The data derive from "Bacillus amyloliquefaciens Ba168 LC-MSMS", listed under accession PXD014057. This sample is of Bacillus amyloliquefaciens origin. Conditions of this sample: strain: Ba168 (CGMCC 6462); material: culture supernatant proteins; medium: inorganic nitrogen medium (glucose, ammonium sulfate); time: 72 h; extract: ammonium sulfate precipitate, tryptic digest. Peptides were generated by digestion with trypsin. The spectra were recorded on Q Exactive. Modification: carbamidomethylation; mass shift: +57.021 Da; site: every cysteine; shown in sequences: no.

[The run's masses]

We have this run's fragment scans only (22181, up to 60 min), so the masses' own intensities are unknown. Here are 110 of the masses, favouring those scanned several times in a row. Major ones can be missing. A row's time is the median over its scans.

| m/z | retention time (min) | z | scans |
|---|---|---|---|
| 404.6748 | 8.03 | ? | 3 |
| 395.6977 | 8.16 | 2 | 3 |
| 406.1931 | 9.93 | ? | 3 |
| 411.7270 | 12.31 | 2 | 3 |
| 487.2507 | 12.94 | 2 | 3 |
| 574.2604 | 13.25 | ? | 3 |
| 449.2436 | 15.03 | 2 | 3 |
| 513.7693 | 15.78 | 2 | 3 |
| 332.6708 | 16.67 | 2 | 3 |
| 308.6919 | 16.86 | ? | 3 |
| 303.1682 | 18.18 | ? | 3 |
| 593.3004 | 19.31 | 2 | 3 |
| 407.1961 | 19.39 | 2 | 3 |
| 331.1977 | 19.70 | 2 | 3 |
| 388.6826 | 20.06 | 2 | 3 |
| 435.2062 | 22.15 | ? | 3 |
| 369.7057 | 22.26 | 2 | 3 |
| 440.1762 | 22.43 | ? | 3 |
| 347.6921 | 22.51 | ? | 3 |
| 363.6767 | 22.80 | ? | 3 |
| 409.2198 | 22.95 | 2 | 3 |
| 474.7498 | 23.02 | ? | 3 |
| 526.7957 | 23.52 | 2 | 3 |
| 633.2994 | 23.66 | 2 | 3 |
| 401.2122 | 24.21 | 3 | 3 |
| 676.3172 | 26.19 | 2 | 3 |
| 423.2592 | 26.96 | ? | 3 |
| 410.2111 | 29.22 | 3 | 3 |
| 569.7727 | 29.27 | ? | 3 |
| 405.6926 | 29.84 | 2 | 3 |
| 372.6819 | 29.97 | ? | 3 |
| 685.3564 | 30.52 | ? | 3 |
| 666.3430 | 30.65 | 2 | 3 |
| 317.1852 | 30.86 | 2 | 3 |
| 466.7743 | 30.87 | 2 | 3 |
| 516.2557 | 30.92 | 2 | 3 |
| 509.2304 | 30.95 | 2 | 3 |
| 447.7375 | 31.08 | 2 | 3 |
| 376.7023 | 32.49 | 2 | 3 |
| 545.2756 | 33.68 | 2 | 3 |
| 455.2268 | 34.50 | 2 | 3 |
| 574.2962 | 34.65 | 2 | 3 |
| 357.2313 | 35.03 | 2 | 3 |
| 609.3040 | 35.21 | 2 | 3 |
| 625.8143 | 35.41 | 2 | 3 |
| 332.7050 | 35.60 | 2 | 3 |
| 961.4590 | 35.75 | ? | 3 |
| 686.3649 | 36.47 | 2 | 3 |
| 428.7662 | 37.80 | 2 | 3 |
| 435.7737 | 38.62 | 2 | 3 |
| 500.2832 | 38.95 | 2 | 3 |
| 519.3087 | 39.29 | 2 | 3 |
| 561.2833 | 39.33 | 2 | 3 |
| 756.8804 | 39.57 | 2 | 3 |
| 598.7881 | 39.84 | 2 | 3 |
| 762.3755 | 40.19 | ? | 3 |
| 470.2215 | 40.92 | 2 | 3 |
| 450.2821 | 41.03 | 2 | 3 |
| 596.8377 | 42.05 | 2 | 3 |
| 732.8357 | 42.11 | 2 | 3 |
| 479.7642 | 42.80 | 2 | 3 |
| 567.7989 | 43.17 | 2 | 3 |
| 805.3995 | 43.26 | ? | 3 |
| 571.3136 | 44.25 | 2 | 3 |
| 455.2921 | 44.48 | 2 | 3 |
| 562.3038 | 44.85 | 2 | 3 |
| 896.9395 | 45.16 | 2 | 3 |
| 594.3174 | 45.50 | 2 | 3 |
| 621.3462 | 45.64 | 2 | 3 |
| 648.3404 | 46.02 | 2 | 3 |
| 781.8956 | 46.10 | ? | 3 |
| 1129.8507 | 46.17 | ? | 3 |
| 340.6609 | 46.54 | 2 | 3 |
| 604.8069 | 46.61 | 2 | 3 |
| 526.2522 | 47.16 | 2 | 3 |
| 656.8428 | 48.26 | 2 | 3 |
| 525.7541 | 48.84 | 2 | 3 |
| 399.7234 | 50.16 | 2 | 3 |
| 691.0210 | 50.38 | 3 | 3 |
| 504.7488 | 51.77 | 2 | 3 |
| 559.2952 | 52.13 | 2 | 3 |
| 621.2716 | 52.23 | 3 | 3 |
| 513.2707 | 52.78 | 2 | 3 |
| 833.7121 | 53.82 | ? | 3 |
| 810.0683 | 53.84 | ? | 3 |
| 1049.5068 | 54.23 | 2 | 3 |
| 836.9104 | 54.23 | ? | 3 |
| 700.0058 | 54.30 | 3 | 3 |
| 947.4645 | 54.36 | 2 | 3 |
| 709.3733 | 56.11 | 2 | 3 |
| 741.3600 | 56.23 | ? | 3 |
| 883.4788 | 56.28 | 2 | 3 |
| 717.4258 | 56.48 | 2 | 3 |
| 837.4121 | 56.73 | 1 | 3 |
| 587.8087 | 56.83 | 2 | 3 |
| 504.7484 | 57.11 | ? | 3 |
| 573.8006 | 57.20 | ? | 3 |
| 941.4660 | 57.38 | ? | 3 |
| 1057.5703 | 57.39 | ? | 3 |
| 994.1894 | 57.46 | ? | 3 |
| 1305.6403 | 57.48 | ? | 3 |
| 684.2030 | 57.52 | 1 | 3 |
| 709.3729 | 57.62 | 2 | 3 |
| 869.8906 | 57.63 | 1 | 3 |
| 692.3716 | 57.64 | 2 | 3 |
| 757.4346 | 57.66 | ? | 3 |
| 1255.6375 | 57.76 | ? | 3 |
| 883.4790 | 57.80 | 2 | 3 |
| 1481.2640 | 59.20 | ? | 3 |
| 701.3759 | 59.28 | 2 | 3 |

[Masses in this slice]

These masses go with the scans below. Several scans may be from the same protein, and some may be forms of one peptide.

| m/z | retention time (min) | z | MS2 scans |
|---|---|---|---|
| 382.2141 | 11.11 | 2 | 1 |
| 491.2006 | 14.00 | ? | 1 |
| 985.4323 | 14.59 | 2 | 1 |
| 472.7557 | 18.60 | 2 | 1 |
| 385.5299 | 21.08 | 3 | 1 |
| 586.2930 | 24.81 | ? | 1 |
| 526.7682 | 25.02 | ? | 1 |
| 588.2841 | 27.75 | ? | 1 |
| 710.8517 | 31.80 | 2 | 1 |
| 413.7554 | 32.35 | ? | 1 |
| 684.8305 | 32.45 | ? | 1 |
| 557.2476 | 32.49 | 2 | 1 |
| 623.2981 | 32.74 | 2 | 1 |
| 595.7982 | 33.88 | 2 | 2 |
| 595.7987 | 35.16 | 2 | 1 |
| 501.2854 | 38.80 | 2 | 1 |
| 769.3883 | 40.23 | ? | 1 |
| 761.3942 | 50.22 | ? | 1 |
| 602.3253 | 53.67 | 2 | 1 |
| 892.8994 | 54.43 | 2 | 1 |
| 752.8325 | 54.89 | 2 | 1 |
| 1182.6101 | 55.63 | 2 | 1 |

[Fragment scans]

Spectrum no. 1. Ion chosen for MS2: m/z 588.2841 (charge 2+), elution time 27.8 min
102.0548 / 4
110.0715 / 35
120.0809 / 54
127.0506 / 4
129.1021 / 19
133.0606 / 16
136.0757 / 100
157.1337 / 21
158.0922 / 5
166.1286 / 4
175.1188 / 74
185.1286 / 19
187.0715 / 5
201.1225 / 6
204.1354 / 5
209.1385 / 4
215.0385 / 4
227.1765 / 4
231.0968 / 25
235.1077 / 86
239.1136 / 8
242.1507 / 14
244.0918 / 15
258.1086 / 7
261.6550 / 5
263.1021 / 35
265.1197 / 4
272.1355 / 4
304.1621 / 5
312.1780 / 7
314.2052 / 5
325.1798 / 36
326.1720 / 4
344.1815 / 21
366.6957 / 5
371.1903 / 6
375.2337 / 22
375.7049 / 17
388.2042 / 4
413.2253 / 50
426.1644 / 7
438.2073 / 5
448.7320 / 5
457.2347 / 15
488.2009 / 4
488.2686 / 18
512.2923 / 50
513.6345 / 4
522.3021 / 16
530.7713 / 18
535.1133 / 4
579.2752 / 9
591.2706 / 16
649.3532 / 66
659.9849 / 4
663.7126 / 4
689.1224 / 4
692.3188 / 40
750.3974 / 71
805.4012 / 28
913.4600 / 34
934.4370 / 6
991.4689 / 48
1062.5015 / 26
Ions assigned: 136.0757 (immonium Y); 235.1077 (a2); 175.1188 (y1); 750.3974 (y6); 649.3532 (y5); 120.0809 (immonium F); 512.2923 (y4); 413.2253 (y3); 325.1798 (y5(2+)); 110.0715 (immonium H); 263.1021 (b2); 913.4600 (y7); 530.7713 (y8(2+)); 375.7049 (y6(2+)); 457.2347 (y7(2+)); 579.2752 (prec-H2O(2+)); 239.1136 (int TH); 426.1644 (b3); 312.1780 (y2); 201.1225 (int VT); 158.0922 (y1-NH3); 366.6957 (y6-H2O(2+)); 265.1197 (int YT)
Proposed peptide: DFYTHVTHR (0.99)
Protein: RNase adaptor protein RapZ (BKP66_08425, A0AAP7TBP5)

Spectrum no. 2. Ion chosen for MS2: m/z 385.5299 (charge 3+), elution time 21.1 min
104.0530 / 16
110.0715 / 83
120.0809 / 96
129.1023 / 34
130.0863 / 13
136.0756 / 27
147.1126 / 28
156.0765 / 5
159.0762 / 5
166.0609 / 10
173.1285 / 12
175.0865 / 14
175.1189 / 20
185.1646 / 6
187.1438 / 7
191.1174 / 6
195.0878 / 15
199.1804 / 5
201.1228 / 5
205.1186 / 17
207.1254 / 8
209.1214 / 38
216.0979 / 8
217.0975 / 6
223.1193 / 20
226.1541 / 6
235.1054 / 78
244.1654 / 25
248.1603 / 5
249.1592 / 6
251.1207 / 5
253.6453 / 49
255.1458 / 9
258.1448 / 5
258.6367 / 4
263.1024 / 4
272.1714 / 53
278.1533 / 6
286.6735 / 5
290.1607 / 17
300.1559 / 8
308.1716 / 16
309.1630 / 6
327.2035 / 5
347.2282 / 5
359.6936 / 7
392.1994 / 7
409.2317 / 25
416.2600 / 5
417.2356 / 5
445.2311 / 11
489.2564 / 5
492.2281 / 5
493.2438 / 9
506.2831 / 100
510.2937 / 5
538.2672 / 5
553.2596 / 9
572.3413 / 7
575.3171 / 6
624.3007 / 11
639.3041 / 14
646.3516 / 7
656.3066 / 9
Ions assigned: 120.0809 (immonium F); 110.0715 (immonium H); 129.1023 (y1-H2O); 147.1126 (y1); 244.1654 (y2); 223.1193 (b4(2+)); 290.1607 (b3-H2O); 104.0530 (immonium M); 308.1716 (b3); 195.0878 (b2); 130.0863 (y1-NH3); 445.2311 (b4); 300.1559 (b6-H2O(2+)); 646.3516 (y6-CH4SO); 309.1630 (b6(2+)); 575.3171 (y5-CH4SO); 226.1541 (y2-H2O); 538.2672 (y4); 417.2356 (a4); 327.2035 (y3-CH4SO); 258.6367 (b5(2+))
Proposed peptide: HGLHATFM[Oxidation]PK (0.99)
Protein: Glutamine synthetase (glnA, A0AAP3YGI1)

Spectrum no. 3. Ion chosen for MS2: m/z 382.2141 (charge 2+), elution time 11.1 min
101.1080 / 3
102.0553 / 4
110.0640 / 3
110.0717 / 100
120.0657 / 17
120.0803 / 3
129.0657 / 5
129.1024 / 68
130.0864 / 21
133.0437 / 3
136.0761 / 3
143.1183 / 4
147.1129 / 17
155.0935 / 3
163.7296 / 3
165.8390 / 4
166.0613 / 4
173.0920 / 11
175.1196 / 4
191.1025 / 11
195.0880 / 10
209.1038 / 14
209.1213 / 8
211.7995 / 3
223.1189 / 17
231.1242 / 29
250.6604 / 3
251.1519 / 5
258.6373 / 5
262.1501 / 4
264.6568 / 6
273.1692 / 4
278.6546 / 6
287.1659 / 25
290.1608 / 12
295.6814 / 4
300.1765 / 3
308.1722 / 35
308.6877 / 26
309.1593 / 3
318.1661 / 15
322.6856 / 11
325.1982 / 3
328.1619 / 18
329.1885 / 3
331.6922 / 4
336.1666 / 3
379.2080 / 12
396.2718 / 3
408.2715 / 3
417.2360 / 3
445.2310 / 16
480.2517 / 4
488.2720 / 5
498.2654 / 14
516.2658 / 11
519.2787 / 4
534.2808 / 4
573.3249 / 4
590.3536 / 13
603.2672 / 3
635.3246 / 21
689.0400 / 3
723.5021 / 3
Ions assigned: 110.0717 (immonium H); 308.1722 (int HGL); 287.1659 (b5(2+)); 635.3246 (y6); 328.1619 (y3); 120.0657 (y1); 445.2310 (int HGLH); 318.1661 (y6(2+)); 498.2654 (y5); 379.2080 (int GLHA); 173.0920 (y2-H2O); 191.1025 (y2); 322.6856 (b6(2+)); 278.6546 (b5-NH3(2+)); 102.0553 (y1-H2O); 480.2517 (y5-H2O); 573.3249 (b5); 101.1080 (a1); 309.1593 (y6-H2O(2+))
Proposed peptide: KHGLHAT (0.95)
Protein: Glutamine synthetase (glnA, A0AAP3YGI1)

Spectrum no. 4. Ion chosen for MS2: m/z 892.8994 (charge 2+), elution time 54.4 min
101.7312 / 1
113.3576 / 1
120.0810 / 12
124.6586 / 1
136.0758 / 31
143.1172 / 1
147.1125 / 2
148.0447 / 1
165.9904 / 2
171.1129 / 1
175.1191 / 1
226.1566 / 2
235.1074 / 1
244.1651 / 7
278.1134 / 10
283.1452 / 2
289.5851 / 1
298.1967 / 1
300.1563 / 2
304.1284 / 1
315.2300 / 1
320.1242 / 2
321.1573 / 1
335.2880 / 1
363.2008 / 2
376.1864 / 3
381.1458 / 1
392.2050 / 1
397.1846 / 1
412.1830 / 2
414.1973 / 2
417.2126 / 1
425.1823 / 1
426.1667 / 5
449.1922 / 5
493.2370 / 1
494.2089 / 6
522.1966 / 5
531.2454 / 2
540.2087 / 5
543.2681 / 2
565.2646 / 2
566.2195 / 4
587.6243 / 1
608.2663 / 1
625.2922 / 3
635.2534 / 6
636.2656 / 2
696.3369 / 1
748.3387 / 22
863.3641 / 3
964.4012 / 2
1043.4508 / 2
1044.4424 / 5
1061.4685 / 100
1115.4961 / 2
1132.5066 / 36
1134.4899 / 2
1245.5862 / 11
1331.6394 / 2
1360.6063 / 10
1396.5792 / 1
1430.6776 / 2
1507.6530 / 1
Ions assigned: 1061.4685 (y9); 1132.5066 (y10); 136.0758 (immonium Y); 748.3387 (y6); 120.0810 (immonium F); 1245.5862 (y11); 278.1134 (b3); 1360.6063 (y12); 635.2534 (y5); 426.1667 (int YFD); 522.1966 (b5-H2O); 540.2087 (b5); 449.1922 (y3); 1044.4424 (y9-NH3); 863.3641 (y7); 376.1864 (int FDL); 1043.4508 (y9-H2O); 414.1973 (int LGEN); 300.1563 (int DLA); 171.1129 (int LG); 397.1846 (a4); 425.1823 (b4); 175.1191 (y1); 143.1172 (int LG-CO)
Proposed peptide: GGYFDLAPTDLGENCR (0.99)
Protein: Glutamine synthetase (glnA, A0AAP3YGI1)

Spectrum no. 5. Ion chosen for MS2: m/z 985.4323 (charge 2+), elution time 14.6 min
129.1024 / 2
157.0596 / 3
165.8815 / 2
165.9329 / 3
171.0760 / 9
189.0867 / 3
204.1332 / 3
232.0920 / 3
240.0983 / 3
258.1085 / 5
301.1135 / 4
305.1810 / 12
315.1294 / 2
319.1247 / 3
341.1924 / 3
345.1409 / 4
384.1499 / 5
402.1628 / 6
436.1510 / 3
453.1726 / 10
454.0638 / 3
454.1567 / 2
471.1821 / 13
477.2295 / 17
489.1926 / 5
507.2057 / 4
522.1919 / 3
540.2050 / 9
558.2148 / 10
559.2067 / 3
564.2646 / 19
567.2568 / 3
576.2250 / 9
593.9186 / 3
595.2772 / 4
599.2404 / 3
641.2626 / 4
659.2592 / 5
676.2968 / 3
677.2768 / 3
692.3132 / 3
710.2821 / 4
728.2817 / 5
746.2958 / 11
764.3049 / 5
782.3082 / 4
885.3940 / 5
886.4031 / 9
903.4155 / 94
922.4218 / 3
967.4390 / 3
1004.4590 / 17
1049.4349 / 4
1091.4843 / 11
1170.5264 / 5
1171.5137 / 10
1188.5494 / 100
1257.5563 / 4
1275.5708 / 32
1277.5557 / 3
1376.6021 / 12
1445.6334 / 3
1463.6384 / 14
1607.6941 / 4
Ions assigned: 1188.5494 (y12); 903.4155 (y9); 1275.5708 (y13); 564.2646 (y6); 1004.4590 (y10); 477.2295 (y5); 1463.6384 (y15); 305.1810 (y3); 1376.6021 (y14); 1091.4843 (y11); 1171.5137 (y12-NH3); 886.4031 (y9-NH3); 576.2250 (b7-H2O); 171.0760 (b2-H2O); 402.1628 (b5-H2O); 1170.5264 (y12-H2O); 489.1926 (b6-H2O); 885.3940 (y9-H2O); 258.1085 (b3-H2O); 764.3049 (b9-H2O); 345.1409 (b4-H2O); 1049.4349 (b12-H2O); 782.3082 (b9); 1257.5563 (y13-H2O); 1607.6941 (y17); 507.2057 (b6); 1445.6334 (y15-H2O); 204.1332 (y2); 677.2768 (b8-H2O); 189.0867 (b2); 319.1247 (int SSSG); 599.2404 (int PNQSGD); 232.0920 (int SSG); 692.3132 (y7); 129.1024 (y1-H2O)
Proposed peptide: TSSSGSSTSPSTPNQSGDTGK (0.99)
Protein: LysM peptidoglycan-binding domain-containing protein (PV946_11775, A0AAP3YG31)

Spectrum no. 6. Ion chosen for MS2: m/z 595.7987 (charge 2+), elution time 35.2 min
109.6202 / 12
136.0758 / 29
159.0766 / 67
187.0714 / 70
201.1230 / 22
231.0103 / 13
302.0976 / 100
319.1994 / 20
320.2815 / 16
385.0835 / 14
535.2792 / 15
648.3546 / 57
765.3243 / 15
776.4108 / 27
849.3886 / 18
Ions assigned: 302.0976 (b3); 187.0714 (b2); 159.0766 (a2); 648.3546 (y6); 776.4108 (y7); 201.1230 (y2-NH3); 319.1994 (y3); 535.2792 (y5)
Proposed peptide: DADLQLSETAK (0.99)
Protein: Glutamine synthetase (glnA, A0AAP3YGI1)

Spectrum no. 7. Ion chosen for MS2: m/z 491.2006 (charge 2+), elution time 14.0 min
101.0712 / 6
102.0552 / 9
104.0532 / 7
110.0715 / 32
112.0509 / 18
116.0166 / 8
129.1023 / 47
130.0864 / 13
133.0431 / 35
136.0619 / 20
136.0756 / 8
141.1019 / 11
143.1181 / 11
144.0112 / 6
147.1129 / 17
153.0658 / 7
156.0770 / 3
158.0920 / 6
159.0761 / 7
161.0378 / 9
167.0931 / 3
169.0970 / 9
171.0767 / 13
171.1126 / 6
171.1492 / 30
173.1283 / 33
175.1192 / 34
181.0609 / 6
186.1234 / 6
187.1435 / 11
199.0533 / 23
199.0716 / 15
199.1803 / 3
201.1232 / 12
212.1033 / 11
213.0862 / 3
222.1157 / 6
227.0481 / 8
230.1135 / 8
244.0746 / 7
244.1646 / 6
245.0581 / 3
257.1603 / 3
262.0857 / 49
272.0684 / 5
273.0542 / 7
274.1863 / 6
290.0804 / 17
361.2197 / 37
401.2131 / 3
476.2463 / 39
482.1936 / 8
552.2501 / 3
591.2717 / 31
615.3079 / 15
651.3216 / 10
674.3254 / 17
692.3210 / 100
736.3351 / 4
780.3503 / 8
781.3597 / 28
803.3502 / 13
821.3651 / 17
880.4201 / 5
Ions assigned: 692.3210 (y6); 262.0857 (a2); 476.2463 (y4); 361.2197 (y3); 133.0431 (a1); 175.1192 (y1); 591.2717 (y5); 821.3651 (y7); 290.0804 (b2); 803.3502 (y7-H2O); 102.0552 (immonium E); 482.1936 (prec-H2O(2+)); 230.1135 (y4-NH3(2+)); 274.1863 (y2); 158.0920 (y1-NH3); 272.0684 (b2-H2O); 257.1603 (y2-NH3)
Proposed peptide: CETDDSVR (0.99)
Protein: Enoyl-CoA hydratase (PV946_03795, A0AAP3YBY7)

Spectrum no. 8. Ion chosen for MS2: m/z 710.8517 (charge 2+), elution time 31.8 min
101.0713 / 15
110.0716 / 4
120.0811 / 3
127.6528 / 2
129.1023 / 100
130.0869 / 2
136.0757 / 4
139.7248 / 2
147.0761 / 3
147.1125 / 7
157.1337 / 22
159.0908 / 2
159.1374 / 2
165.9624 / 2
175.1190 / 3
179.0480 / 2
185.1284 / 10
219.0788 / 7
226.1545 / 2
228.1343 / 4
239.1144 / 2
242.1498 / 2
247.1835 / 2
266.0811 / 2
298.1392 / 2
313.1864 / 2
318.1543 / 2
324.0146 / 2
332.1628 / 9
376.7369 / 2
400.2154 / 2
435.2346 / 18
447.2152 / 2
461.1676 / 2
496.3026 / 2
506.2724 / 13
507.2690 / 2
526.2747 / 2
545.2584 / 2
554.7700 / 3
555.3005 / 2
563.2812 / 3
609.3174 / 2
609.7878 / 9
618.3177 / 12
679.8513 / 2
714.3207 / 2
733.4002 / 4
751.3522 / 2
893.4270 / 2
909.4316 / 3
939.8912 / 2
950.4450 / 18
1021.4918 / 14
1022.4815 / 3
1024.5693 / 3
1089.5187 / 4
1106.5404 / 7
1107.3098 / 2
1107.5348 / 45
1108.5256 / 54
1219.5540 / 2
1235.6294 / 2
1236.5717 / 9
Ions assigned: 1108.5256 (y10); 157.1337 (a2); 950.4450 (y8); 435.2346 (y3); 101.0713 (immonium Q); 1021.4918 (y9); 506.2724 (y4); 185.1284 (b2); 609.7878 (y11-H2O(2+)); 332.1628 (int APY); 1236.5717 (y11); 733.4002 (y6); 136.0757 (immonium Y); 175.1190 (y1); 554.7700 (y10(2+)); 1219.5540 (y11-NH3); 400.2154 (b4); 313.1864 (b3); 447.2152 (y7(2+)); 893.4270 (y7)
Proposed peptide: AIQSAGCQVAPYR (0.99)
Protein: N5-carboxyaminoimidazole ribonucleotide synthase (purK, A0AAP7N646)

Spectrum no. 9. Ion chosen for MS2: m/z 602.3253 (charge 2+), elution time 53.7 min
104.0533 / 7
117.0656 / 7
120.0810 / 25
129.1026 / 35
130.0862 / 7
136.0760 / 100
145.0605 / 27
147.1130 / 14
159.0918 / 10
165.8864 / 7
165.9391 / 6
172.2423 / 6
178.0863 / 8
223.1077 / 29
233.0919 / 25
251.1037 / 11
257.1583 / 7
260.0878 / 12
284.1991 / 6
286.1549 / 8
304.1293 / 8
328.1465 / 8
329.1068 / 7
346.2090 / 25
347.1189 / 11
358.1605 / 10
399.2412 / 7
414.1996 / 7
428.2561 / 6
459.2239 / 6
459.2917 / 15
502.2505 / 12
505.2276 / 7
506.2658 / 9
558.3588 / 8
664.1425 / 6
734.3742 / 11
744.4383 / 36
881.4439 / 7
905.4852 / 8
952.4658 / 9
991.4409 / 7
Ions assigned: 744.4383 (y6); 129.1026 (y1-H2O); 145.0605 (b2); 346.2090 (y3); 459.2917 (y4); 147.1130 (y1); 260.0878 (b3); 347.1189 (b4); 159.0918 (immonium W); 558.3588 (y5); 117.0656 (a2); 130.0862 (y1-NH3); 257.1583 (y2-H2O); 329.1068 (b4-H2O); 399.2412 (int LWV)
Proposed peptide: SGDSLWVIAQK (0.90)
Protein: LysM peptidoglycan-binding domain-containing protein (PV946_11775, A0AAP3YG31)

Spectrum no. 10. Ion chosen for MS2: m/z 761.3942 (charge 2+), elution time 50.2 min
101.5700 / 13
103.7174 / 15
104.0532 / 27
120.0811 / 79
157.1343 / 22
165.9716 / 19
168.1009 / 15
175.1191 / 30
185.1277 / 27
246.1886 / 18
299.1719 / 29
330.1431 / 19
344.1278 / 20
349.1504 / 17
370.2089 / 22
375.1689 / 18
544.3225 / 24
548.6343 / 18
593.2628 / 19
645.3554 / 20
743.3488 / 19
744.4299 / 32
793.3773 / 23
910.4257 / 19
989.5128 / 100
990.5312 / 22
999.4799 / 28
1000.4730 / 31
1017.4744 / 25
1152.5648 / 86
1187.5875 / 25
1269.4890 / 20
Ions assigned: 989.5128 (y8); 1152.5648 (y9); 744.4299 (y6); 175.1191 (y1); 299.1719 (b3); 185.1277 (b2); 104.0532 (immonium M); 544.3225 (y4); 157.1343 (a2); 370.2089 (b4); 349.1504 (int NAY)
Proposed peptide: IANAYNMTVQQIR (0.99)
Protein: LysM peptidoglycan-binding domain-containing protein (PV946_11775, A0AAP3YG31)

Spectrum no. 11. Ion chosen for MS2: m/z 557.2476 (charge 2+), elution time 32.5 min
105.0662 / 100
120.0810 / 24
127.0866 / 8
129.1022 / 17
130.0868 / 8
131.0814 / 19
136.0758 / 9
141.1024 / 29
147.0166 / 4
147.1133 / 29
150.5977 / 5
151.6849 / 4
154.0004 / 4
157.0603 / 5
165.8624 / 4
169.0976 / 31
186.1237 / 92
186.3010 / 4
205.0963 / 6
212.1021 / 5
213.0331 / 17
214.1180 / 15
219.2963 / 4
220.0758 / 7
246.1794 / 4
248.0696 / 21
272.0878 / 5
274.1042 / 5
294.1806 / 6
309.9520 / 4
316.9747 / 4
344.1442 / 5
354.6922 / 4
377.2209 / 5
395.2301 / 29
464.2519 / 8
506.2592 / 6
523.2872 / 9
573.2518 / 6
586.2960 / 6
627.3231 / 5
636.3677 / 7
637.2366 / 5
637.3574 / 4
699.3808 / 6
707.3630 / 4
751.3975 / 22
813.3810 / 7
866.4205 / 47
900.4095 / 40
Ions assigned: 866.4205 (y7); 395.2301 (y3); 147.1133 (y1); 120.0810 (immonium F); 751.3975 (y6); 248.0696 (b2); 129.1022 (y1-H2O); 523.2872 (y4); 130.0868 (y1-NH3); 636.3677 (y5); 220.0758 (a2); 506.2592 (y4-NH3); 294.1806 (y2); 377.2209 (y3-H2O); 344.1442 (int DDI)
Proposed peptide: SCDDIQTFK (0.99)
Protein: Glutamine synthetase (glnA, A0AAP3YGI1)

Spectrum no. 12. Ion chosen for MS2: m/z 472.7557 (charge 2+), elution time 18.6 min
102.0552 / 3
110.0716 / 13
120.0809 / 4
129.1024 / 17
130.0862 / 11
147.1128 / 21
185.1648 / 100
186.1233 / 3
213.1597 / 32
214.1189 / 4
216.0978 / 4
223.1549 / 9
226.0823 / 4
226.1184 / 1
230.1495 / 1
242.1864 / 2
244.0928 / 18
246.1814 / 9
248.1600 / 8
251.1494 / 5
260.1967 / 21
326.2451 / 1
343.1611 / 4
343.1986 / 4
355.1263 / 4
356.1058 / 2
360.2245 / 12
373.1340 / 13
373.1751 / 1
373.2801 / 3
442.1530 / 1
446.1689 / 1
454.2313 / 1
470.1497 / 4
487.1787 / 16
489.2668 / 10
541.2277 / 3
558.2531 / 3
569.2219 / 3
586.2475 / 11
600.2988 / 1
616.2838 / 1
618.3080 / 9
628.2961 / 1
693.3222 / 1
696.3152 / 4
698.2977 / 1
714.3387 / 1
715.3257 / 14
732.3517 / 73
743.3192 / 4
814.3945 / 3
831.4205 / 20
Ions assigned: 185.1648 (a2); 732.3517 (y6); 213.1597 (b2); 147.1128 (y1); 831.4205 (y7); 244.0928 (int NE); 129.1024 (y1-H2O); 487.1787 (int NEEN); 715.3257 (y6-NH3); 373.1340 (int NEE); 360.2245 (y3); 130.0862 (y1-NH3); 489.2668 (y4); 246.1814 (y2); 618.3080 (y5); 355.1263 (int NEE-H2O); 214.1189 (int VN); 226.0823 (int NE-H2O); 343.1986 (y3-NH3); 343.1611 (int VNE); 216.0978 (int NE-CO); 186.1233 (int VN-CO); 102.0552 (immonium E); 814.3945 (y7-NH3); 600.2988 (y5-H2O); 714.3387 (y6-H2O)
Proposed peptide: LVNEENVK (0.99)
Protein: Glutamine synthetase (glnA, A0AAP3YGI1)

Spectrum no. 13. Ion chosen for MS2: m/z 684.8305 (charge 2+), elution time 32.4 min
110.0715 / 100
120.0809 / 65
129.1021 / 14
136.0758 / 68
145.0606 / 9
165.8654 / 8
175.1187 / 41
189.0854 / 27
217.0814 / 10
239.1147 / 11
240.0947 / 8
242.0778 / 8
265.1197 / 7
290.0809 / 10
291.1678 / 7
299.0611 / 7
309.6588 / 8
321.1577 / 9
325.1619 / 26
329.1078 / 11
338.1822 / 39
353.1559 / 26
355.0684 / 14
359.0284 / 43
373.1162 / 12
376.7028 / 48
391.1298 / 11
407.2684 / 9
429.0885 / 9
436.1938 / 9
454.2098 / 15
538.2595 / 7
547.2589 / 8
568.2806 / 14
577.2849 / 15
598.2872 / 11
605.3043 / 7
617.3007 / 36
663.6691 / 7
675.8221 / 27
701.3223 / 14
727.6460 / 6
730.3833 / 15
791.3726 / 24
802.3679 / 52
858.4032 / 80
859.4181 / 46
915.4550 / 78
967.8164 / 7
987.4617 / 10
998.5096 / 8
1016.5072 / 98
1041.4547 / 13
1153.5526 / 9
Ions assigned: 110.0715 (immonium H); 1016.5072 (y8); 915.4550 (y7); 136.0758 (immonium Y); 802.3679 (y6); 175.1187 (y1); 338.1822 (y2); 675.8221 (prec-H2O(2+)); 325.1619 (a4); 353.1559 (b4); 577.2849 (y9(2+)); 454.2098 (b5); 701.3223 (y5); 568.2806 (y9-H2O(2+)); 239.1147 (int HT); 321.1577 (y2-NH3); 1153.5526 (y9); 145.0606 (b2); 436.1938 (b5-H2O); 265.1197 (int TY); 538.2595 (y4)
Proposed peptide: SGAHTLTYAEYR (0.99)
Protein: Long-chain fatty acid--CoA ligase (BKP66_16070, A0AAP7N6S7)

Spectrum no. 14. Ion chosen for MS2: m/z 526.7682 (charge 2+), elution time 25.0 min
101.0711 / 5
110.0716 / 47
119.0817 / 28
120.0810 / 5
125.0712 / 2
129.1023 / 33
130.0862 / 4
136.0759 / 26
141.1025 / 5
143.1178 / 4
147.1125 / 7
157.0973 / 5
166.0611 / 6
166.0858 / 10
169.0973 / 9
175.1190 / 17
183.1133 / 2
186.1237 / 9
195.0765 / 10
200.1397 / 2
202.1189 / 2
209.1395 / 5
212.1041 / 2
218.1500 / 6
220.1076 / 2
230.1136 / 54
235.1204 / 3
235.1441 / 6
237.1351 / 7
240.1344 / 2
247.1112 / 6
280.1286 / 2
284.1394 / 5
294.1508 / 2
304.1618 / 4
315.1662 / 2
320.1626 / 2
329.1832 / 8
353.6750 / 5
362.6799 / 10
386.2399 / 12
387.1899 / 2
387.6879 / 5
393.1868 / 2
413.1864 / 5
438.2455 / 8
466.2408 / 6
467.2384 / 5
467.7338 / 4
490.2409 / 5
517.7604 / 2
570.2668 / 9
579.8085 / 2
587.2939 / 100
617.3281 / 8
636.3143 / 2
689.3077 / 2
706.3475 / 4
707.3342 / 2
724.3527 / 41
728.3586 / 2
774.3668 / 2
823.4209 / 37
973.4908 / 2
Ions assigned: 587.2939 (y4); 230.1136 (b2); 110.0716 (immonium H); 724.3527 (y5); 823.4209 (y6); 175.1190 (y1); 362.6799 (y5(2+)); 570.2668 (y4-NH3); 329.1832 (b3); 438.2455 (a4); 237.1351 (int VH); 466.2408 (b4); 284.1394 (int PW); 490.2409 (y3); 209.1395 (int VH-CO); 353.6750 (y5-H2O(2+)); 467.2384 (y7-H2O(2+)); 101.0711 (immonium Q); 467.7338 (y7-NH3(2+)); 706.3475 (y5-H2O); 304.1618 (y2); 235.1204 (int HP); 294.1508 (y4(2+)); 202.1189 (a2); 212.1041 (b2-H2O); 517.7604 (prec-H2O(2+))
Proposed peptide: TQVHPWER (0.99)
Protein: Glutamine synthetase (glnA, A0AAP3YGI1)

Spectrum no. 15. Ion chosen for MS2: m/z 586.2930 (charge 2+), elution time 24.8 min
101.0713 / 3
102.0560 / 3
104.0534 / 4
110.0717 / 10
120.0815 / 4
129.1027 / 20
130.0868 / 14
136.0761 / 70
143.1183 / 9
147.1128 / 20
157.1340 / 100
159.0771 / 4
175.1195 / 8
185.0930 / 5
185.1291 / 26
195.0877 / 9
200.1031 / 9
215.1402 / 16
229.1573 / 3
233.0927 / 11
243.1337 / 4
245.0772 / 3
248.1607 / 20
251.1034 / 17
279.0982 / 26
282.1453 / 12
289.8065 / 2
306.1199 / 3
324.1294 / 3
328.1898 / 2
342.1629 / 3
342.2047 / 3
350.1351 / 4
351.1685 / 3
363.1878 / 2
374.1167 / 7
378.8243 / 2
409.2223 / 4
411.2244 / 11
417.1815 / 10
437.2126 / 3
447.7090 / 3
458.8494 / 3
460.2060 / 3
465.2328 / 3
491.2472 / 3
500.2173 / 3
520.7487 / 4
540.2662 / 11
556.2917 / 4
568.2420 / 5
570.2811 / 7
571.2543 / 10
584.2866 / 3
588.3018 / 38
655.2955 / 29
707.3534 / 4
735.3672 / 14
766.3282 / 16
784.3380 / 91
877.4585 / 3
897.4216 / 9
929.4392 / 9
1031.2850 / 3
Ions assigned: 588.3018 (y6); 129.1027 (y1-H2O); 147.1128 (y1); 215.1402 (a2); 130.0868 (y1-NH3); 735.3672 (y7); 282.1453 (b3-H2O); 110.0717 (immonium H); 929.4392 (y9); 570.2811 (y6-H2O); 520.7487 (y10-H2O(2+)); 243.1337 (b2); 409.2223 (a4); 556.2917 (a5); 120.0815 (immonium F); 102.0560 (immonium E); 437.2126 (b4); 306.1199 (int EGH-H2O); 491.2472 (y5); 324.1294 (int EGH); 584.2866 (b5); 465.2328 (y9(2+)); 363.1878 (y3)
Proposed peptide: IEGHFPGASEK (0.99)
Protein: adenine deaminase (BKP66_17825, A0AAP7T9V0)

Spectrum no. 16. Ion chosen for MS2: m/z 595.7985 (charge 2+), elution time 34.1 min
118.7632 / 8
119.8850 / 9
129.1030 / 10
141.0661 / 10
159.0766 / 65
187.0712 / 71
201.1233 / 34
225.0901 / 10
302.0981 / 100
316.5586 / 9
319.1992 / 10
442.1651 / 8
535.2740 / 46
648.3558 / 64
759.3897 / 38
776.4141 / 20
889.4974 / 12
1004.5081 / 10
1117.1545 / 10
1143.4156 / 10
Same precursor as scan 6. Shared peaks include that scan's b2, b3, y3, y5, y6 and y7.
Ions assigned: 302.0981 (b3); 187.0712 (b2); 159.0766 (a2); 648.3558 (y6); 535.2740 (y5); 759.3897 (y7-NH3); 201.1233 (y2-NH3); 776.4141 (y7); 889.4974 (y8); 319.1992 (y3); 129.1030 (y1-H2O)
Proposed peptide: DADLQLSETAK (0.99)
Protein: Glutamine synthetase (glnA, A0AAP3YGI1)

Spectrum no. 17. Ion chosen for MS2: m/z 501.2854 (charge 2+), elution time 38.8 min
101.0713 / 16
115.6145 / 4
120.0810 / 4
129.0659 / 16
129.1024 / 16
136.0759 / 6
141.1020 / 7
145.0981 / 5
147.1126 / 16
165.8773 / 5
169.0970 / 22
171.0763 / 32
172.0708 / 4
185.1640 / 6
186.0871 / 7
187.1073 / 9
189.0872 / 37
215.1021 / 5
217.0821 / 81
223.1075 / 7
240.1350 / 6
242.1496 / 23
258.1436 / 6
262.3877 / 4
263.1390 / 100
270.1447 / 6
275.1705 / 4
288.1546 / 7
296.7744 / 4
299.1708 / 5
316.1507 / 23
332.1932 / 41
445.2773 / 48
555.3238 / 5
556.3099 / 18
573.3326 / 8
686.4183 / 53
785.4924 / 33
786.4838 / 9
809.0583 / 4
Ions assigned: 217.0821 (b2); 686.4183 (y6); 445.2773 (y4); 332.1932 (y3); 189.0872 (a2); 785.4924 (y7); 242.1496 (int LQ); 316.1507 (b3); 556.3099 (y5-NH3); 101.0713 (immonium Q); 129.1024 (y1-H2O); 147.1126 (y1); 187.1073 (int DV-CO); 573.3326 (y5); 288.1546 (a3); 186.0871 (int GQ); 258.1436 (y2-NH3); 299.1708 (int QIG); 215.1021 (int DV); 275.1705 (y2)
Proposed peptide: TDVLQIGQK (0.99)
Protein: LysM peptidoglycan-binding domain-containing protein (PV946_11775, A0AAP3YG31)

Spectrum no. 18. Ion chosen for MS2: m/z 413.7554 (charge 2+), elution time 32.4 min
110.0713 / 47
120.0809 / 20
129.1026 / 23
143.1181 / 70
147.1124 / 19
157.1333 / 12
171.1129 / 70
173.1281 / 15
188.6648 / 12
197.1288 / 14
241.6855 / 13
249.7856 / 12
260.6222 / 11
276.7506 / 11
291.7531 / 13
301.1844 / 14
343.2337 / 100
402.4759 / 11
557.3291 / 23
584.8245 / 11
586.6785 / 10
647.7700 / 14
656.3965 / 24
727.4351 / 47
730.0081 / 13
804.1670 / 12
Ions assigned: 343.2337 (y3); 143.1181 (a2); 171.1129 (b2); 727.4351 (y7); 656.3965 (y6); 129.1026 (y1-H2O); 557.3291 (y5); 147.1124 (y1); 197.1288 (int PV)
Proposed peptide: VAVVDPVK (0.99)
Protein: N5-carboxyaminoimidazole ribonucleotide synthase (purK, A0AAP7N646)

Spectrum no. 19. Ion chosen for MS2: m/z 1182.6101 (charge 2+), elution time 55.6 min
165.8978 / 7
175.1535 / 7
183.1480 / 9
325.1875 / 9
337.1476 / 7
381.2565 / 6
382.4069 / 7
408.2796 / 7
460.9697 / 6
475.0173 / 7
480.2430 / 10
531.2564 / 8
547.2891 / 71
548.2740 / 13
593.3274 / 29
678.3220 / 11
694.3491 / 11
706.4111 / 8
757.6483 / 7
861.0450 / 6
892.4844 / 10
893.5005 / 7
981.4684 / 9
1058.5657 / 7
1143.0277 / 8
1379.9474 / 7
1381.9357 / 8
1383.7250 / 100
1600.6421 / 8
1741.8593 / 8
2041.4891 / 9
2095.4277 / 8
Ions assigned: no assignments
Proposed peptide: no peptide assigned

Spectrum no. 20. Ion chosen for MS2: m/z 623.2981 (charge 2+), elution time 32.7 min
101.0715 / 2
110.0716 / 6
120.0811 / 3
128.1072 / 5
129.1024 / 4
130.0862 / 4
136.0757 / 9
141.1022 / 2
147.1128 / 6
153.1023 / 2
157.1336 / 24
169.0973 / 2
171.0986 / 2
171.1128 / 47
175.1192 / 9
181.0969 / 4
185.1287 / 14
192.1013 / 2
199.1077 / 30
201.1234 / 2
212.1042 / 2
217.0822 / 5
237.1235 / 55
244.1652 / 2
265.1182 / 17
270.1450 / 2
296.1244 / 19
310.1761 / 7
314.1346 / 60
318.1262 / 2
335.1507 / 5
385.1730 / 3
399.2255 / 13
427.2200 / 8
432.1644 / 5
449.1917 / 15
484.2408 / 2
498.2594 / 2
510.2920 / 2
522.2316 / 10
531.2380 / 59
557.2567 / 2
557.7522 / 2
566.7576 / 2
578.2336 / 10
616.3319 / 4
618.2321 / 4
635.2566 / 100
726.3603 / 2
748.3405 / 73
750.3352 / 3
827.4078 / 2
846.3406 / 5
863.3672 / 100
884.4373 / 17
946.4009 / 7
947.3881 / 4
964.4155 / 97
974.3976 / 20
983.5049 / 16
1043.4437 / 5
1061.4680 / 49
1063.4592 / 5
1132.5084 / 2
Against scan 4, the neutral mass is about 539.20 Da lighter. Shared peaks include scan 4's y1, y3, y5, y6, y7, y9 and y10.
Ions assigned: 635.2566 (y5); 863.3672 (y7); 964.4155 (y8); 748.3405 (y6); 314.1346 (int PTD); 531.2380 (y9(2+)); 1061.4680 (y9); 171.1128 (int LG); 199.1077 (int PT); 157.1336 (a2); 296.1244 (int PTD-H2O); 449.1917 (y3); 185.1287 (b2); 578.2336 (y4); 522.2316 (y9-H2O(2+)); 175.1192 (y1); 427.2200 (int PTDL); 946.4009 (y8-H2O); 217.0822 (int TD); 432.1644 (y3-NH3); 335.1507 (y2); 846.3406 (y7-NH3); 947.3881 (y8-NH3); 618.2321 (y5-NH3); 181.0969 (int PT-H2O); 385.1730 (int APTD); 1132.5084 (y10); 141.1022 (int AP-CO); 270.1450 (int APT); 557.7522 (y10-H2O(2+)); 498.2594 (b5); 566.7576 (y10(2+)); 169.0973 (int AP); 484.2408 (int PTDLG)
Proposed peptide: LAPTDLGENCR (0.99)
Protein: Glutamine synthetase (glnA, A0AAP3YGI1)

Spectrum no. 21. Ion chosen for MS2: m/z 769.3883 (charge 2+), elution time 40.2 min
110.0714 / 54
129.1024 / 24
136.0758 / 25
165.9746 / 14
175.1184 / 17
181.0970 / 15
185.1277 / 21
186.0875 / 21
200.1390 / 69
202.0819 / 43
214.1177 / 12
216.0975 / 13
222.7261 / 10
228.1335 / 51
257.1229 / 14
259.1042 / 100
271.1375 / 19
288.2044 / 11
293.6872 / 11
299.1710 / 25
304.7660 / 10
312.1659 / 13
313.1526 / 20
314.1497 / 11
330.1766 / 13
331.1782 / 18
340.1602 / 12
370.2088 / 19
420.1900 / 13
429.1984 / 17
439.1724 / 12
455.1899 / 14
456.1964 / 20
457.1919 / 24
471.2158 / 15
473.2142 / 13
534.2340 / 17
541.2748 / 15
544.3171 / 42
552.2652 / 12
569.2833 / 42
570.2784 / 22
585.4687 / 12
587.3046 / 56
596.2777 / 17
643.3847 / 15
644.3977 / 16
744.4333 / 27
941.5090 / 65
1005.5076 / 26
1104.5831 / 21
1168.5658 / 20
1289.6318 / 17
Against scan 10, this peptide measures about 15.99 Da heavier. The peaks in common include scan 10's b2, b3, b4, y1, y4 and y6. Moved by the same mass: that scan's y8 to 1005.5076, y9 to 1168.5658.
Ions assigned: 941.5090 (y8-CH4SO); 544.3171 (y4); 744.4333 (y6); 1005.5076 (y8); 299.1710 (b3); 136.0758 (immonium Y); 185.1277 (b2); 1168.5658 (y9); 370.2088 (b4); 175.1184 (y1); 643.3847 (y5); 288.2044 (y2)
Proposed peptide: IANAYNM[Oxidation]TVQQIR (0.90)
Protein: LysM peptidoglycan-binding domain-containing protein (PV946_11775, A0AAP3YG31)

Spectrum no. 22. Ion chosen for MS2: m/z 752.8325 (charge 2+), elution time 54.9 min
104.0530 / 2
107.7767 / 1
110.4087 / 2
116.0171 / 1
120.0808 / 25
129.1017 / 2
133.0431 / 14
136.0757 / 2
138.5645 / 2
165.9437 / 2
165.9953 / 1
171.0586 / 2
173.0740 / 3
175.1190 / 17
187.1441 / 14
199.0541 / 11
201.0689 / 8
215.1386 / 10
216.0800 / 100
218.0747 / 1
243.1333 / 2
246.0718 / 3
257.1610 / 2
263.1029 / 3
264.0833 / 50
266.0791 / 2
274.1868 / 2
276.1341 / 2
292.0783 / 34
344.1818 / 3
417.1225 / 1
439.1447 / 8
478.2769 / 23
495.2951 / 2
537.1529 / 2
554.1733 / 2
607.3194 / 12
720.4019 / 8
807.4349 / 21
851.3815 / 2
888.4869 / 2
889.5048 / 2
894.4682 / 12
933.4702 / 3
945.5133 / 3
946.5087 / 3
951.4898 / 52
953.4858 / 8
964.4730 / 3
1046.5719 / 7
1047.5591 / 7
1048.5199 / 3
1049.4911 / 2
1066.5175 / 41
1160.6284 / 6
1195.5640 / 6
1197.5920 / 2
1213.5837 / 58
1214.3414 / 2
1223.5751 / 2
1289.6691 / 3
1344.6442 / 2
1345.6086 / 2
Ions assigned: 1213.5837 (y11); 951.4898 (y9); 264.0833 (a2); 1066.5175 (y10); 292.0783 (b2); 120.0808 (immonium F); 478.2769 (y4); 807.4349 (y7); 175.1190 (y1); 133.0431 (a1); 607.3194 (y5); 894.4682 (y8); 215.1386 (int IE-CO); 439.1447 (b3); 720.4019 (y6); 1195.5640 (y11-H2O); 263.1029 (int FD); 933.4702 (y9-H2O); 243.1333 (int IE); 104.0530 (immonium M); 257.1610 (y2-NH3); 1049.4911 (y10-NH3); 274.1868 (y2); 554.1733 (b4)
Proposed peptide: CMFDGSSIEGFVR (0.99)
Protein: Glutamine synthetase (glnA, A0AAP3YGI1)

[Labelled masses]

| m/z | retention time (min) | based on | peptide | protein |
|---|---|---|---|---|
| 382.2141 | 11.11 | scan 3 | KHGLHAT | glnA |
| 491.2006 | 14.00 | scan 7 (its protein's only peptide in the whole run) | CETDDSVR | Enoyl-CoA hydratase (A0AAP3YBY7) (rests on one peptide) |
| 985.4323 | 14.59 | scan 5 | TSSSGSSTSPSTPNQSGDTGK | LysM peptidoglycan-binding domain-containing protein (A0AAP3YG31) |
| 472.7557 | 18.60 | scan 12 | LVNEENVK | glnA |
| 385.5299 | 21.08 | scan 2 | HGLHATFM[Oxidation]PK | glnA |
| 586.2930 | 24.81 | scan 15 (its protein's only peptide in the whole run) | IEGHFPGASEK | adenine deaminase (A0AAP7T9V0) (rests on one peptide) |
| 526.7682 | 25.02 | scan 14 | TQVHPWER | glnA |
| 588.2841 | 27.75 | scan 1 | DFYTHVTHR | RNase adaptor protein RapZ (A0AAP7TBP5) |
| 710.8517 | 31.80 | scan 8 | AIQSAGCQVAPYR | purK |
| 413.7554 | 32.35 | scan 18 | VAVVDPVK | purK |
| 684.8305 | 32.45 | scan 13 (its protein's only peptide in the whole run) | SGAHTLTYAEYR | Long-chain fatty acid--CoA ligase (A0AAP7N6S7) (rests on one peptide) |
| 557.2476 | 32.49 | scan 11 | SCDDIQTFK | glnA |
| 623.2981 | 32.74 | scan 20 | LAPTDLGENCR | glnA |
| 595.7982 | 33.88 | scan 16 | DADLQLSETAK | glnA |
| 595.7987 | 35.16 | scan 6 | DADLQLSETAK | glnA |
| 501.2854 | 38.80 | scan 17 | TDVLQIGQK | LysM peptidoglycan-binding domain-containing protein (A0AAP3YG31) |
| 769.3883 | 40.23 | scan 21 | IANAYNM[Oxidation]TVQQIR | LysM peptidoglycan-binding domain-containing protein (A0AAP3YG31) |
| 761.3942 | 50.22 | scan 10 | IANAYNMTVQQIR | LysM peptidoglycan-binding domain-containing protein (A0AAP3YG31) |
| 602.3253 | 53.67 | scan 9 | SGDSLWVIAQK | LysM peptidoglycan-binding domain-containing protein (A0AAP3YG31) |
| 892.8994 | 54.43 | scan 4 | GGYFDLAPTDLGENCR | glnA |
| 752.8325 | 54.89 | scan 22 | CMFDGSSIEGFVR | glnA |
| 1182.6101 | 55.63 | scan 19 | no label | - |

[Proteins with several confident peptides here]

- Scans 2, 3, 4, 6, 11, 12, 14, 16, 20 and 22: 9 peptides of Glutamine synthetase (glnA, A0AAP3YGI1). These scans cover residues 12-19, 50-62, 154-169, 207-215, 224-234, 262-272 and 430-437 of its 444 residues.
- Scans 5, 9, 10, 17 and 21: 4 peptides of LysM peptidoglycan-binding domain-containing protein (PV946_11775, A0AAP3YG31). These scans cover residues 246-258, 279-299, 307-317 and 333-341 of its 484 residues.
- Scans 8 and 18: 2 peptides of N5-carboxyaminoimidazole ribonucleotide synthase (purK, A0AAP7N646). These scans cover residues 49-56 and 128-140 of its 393 residues.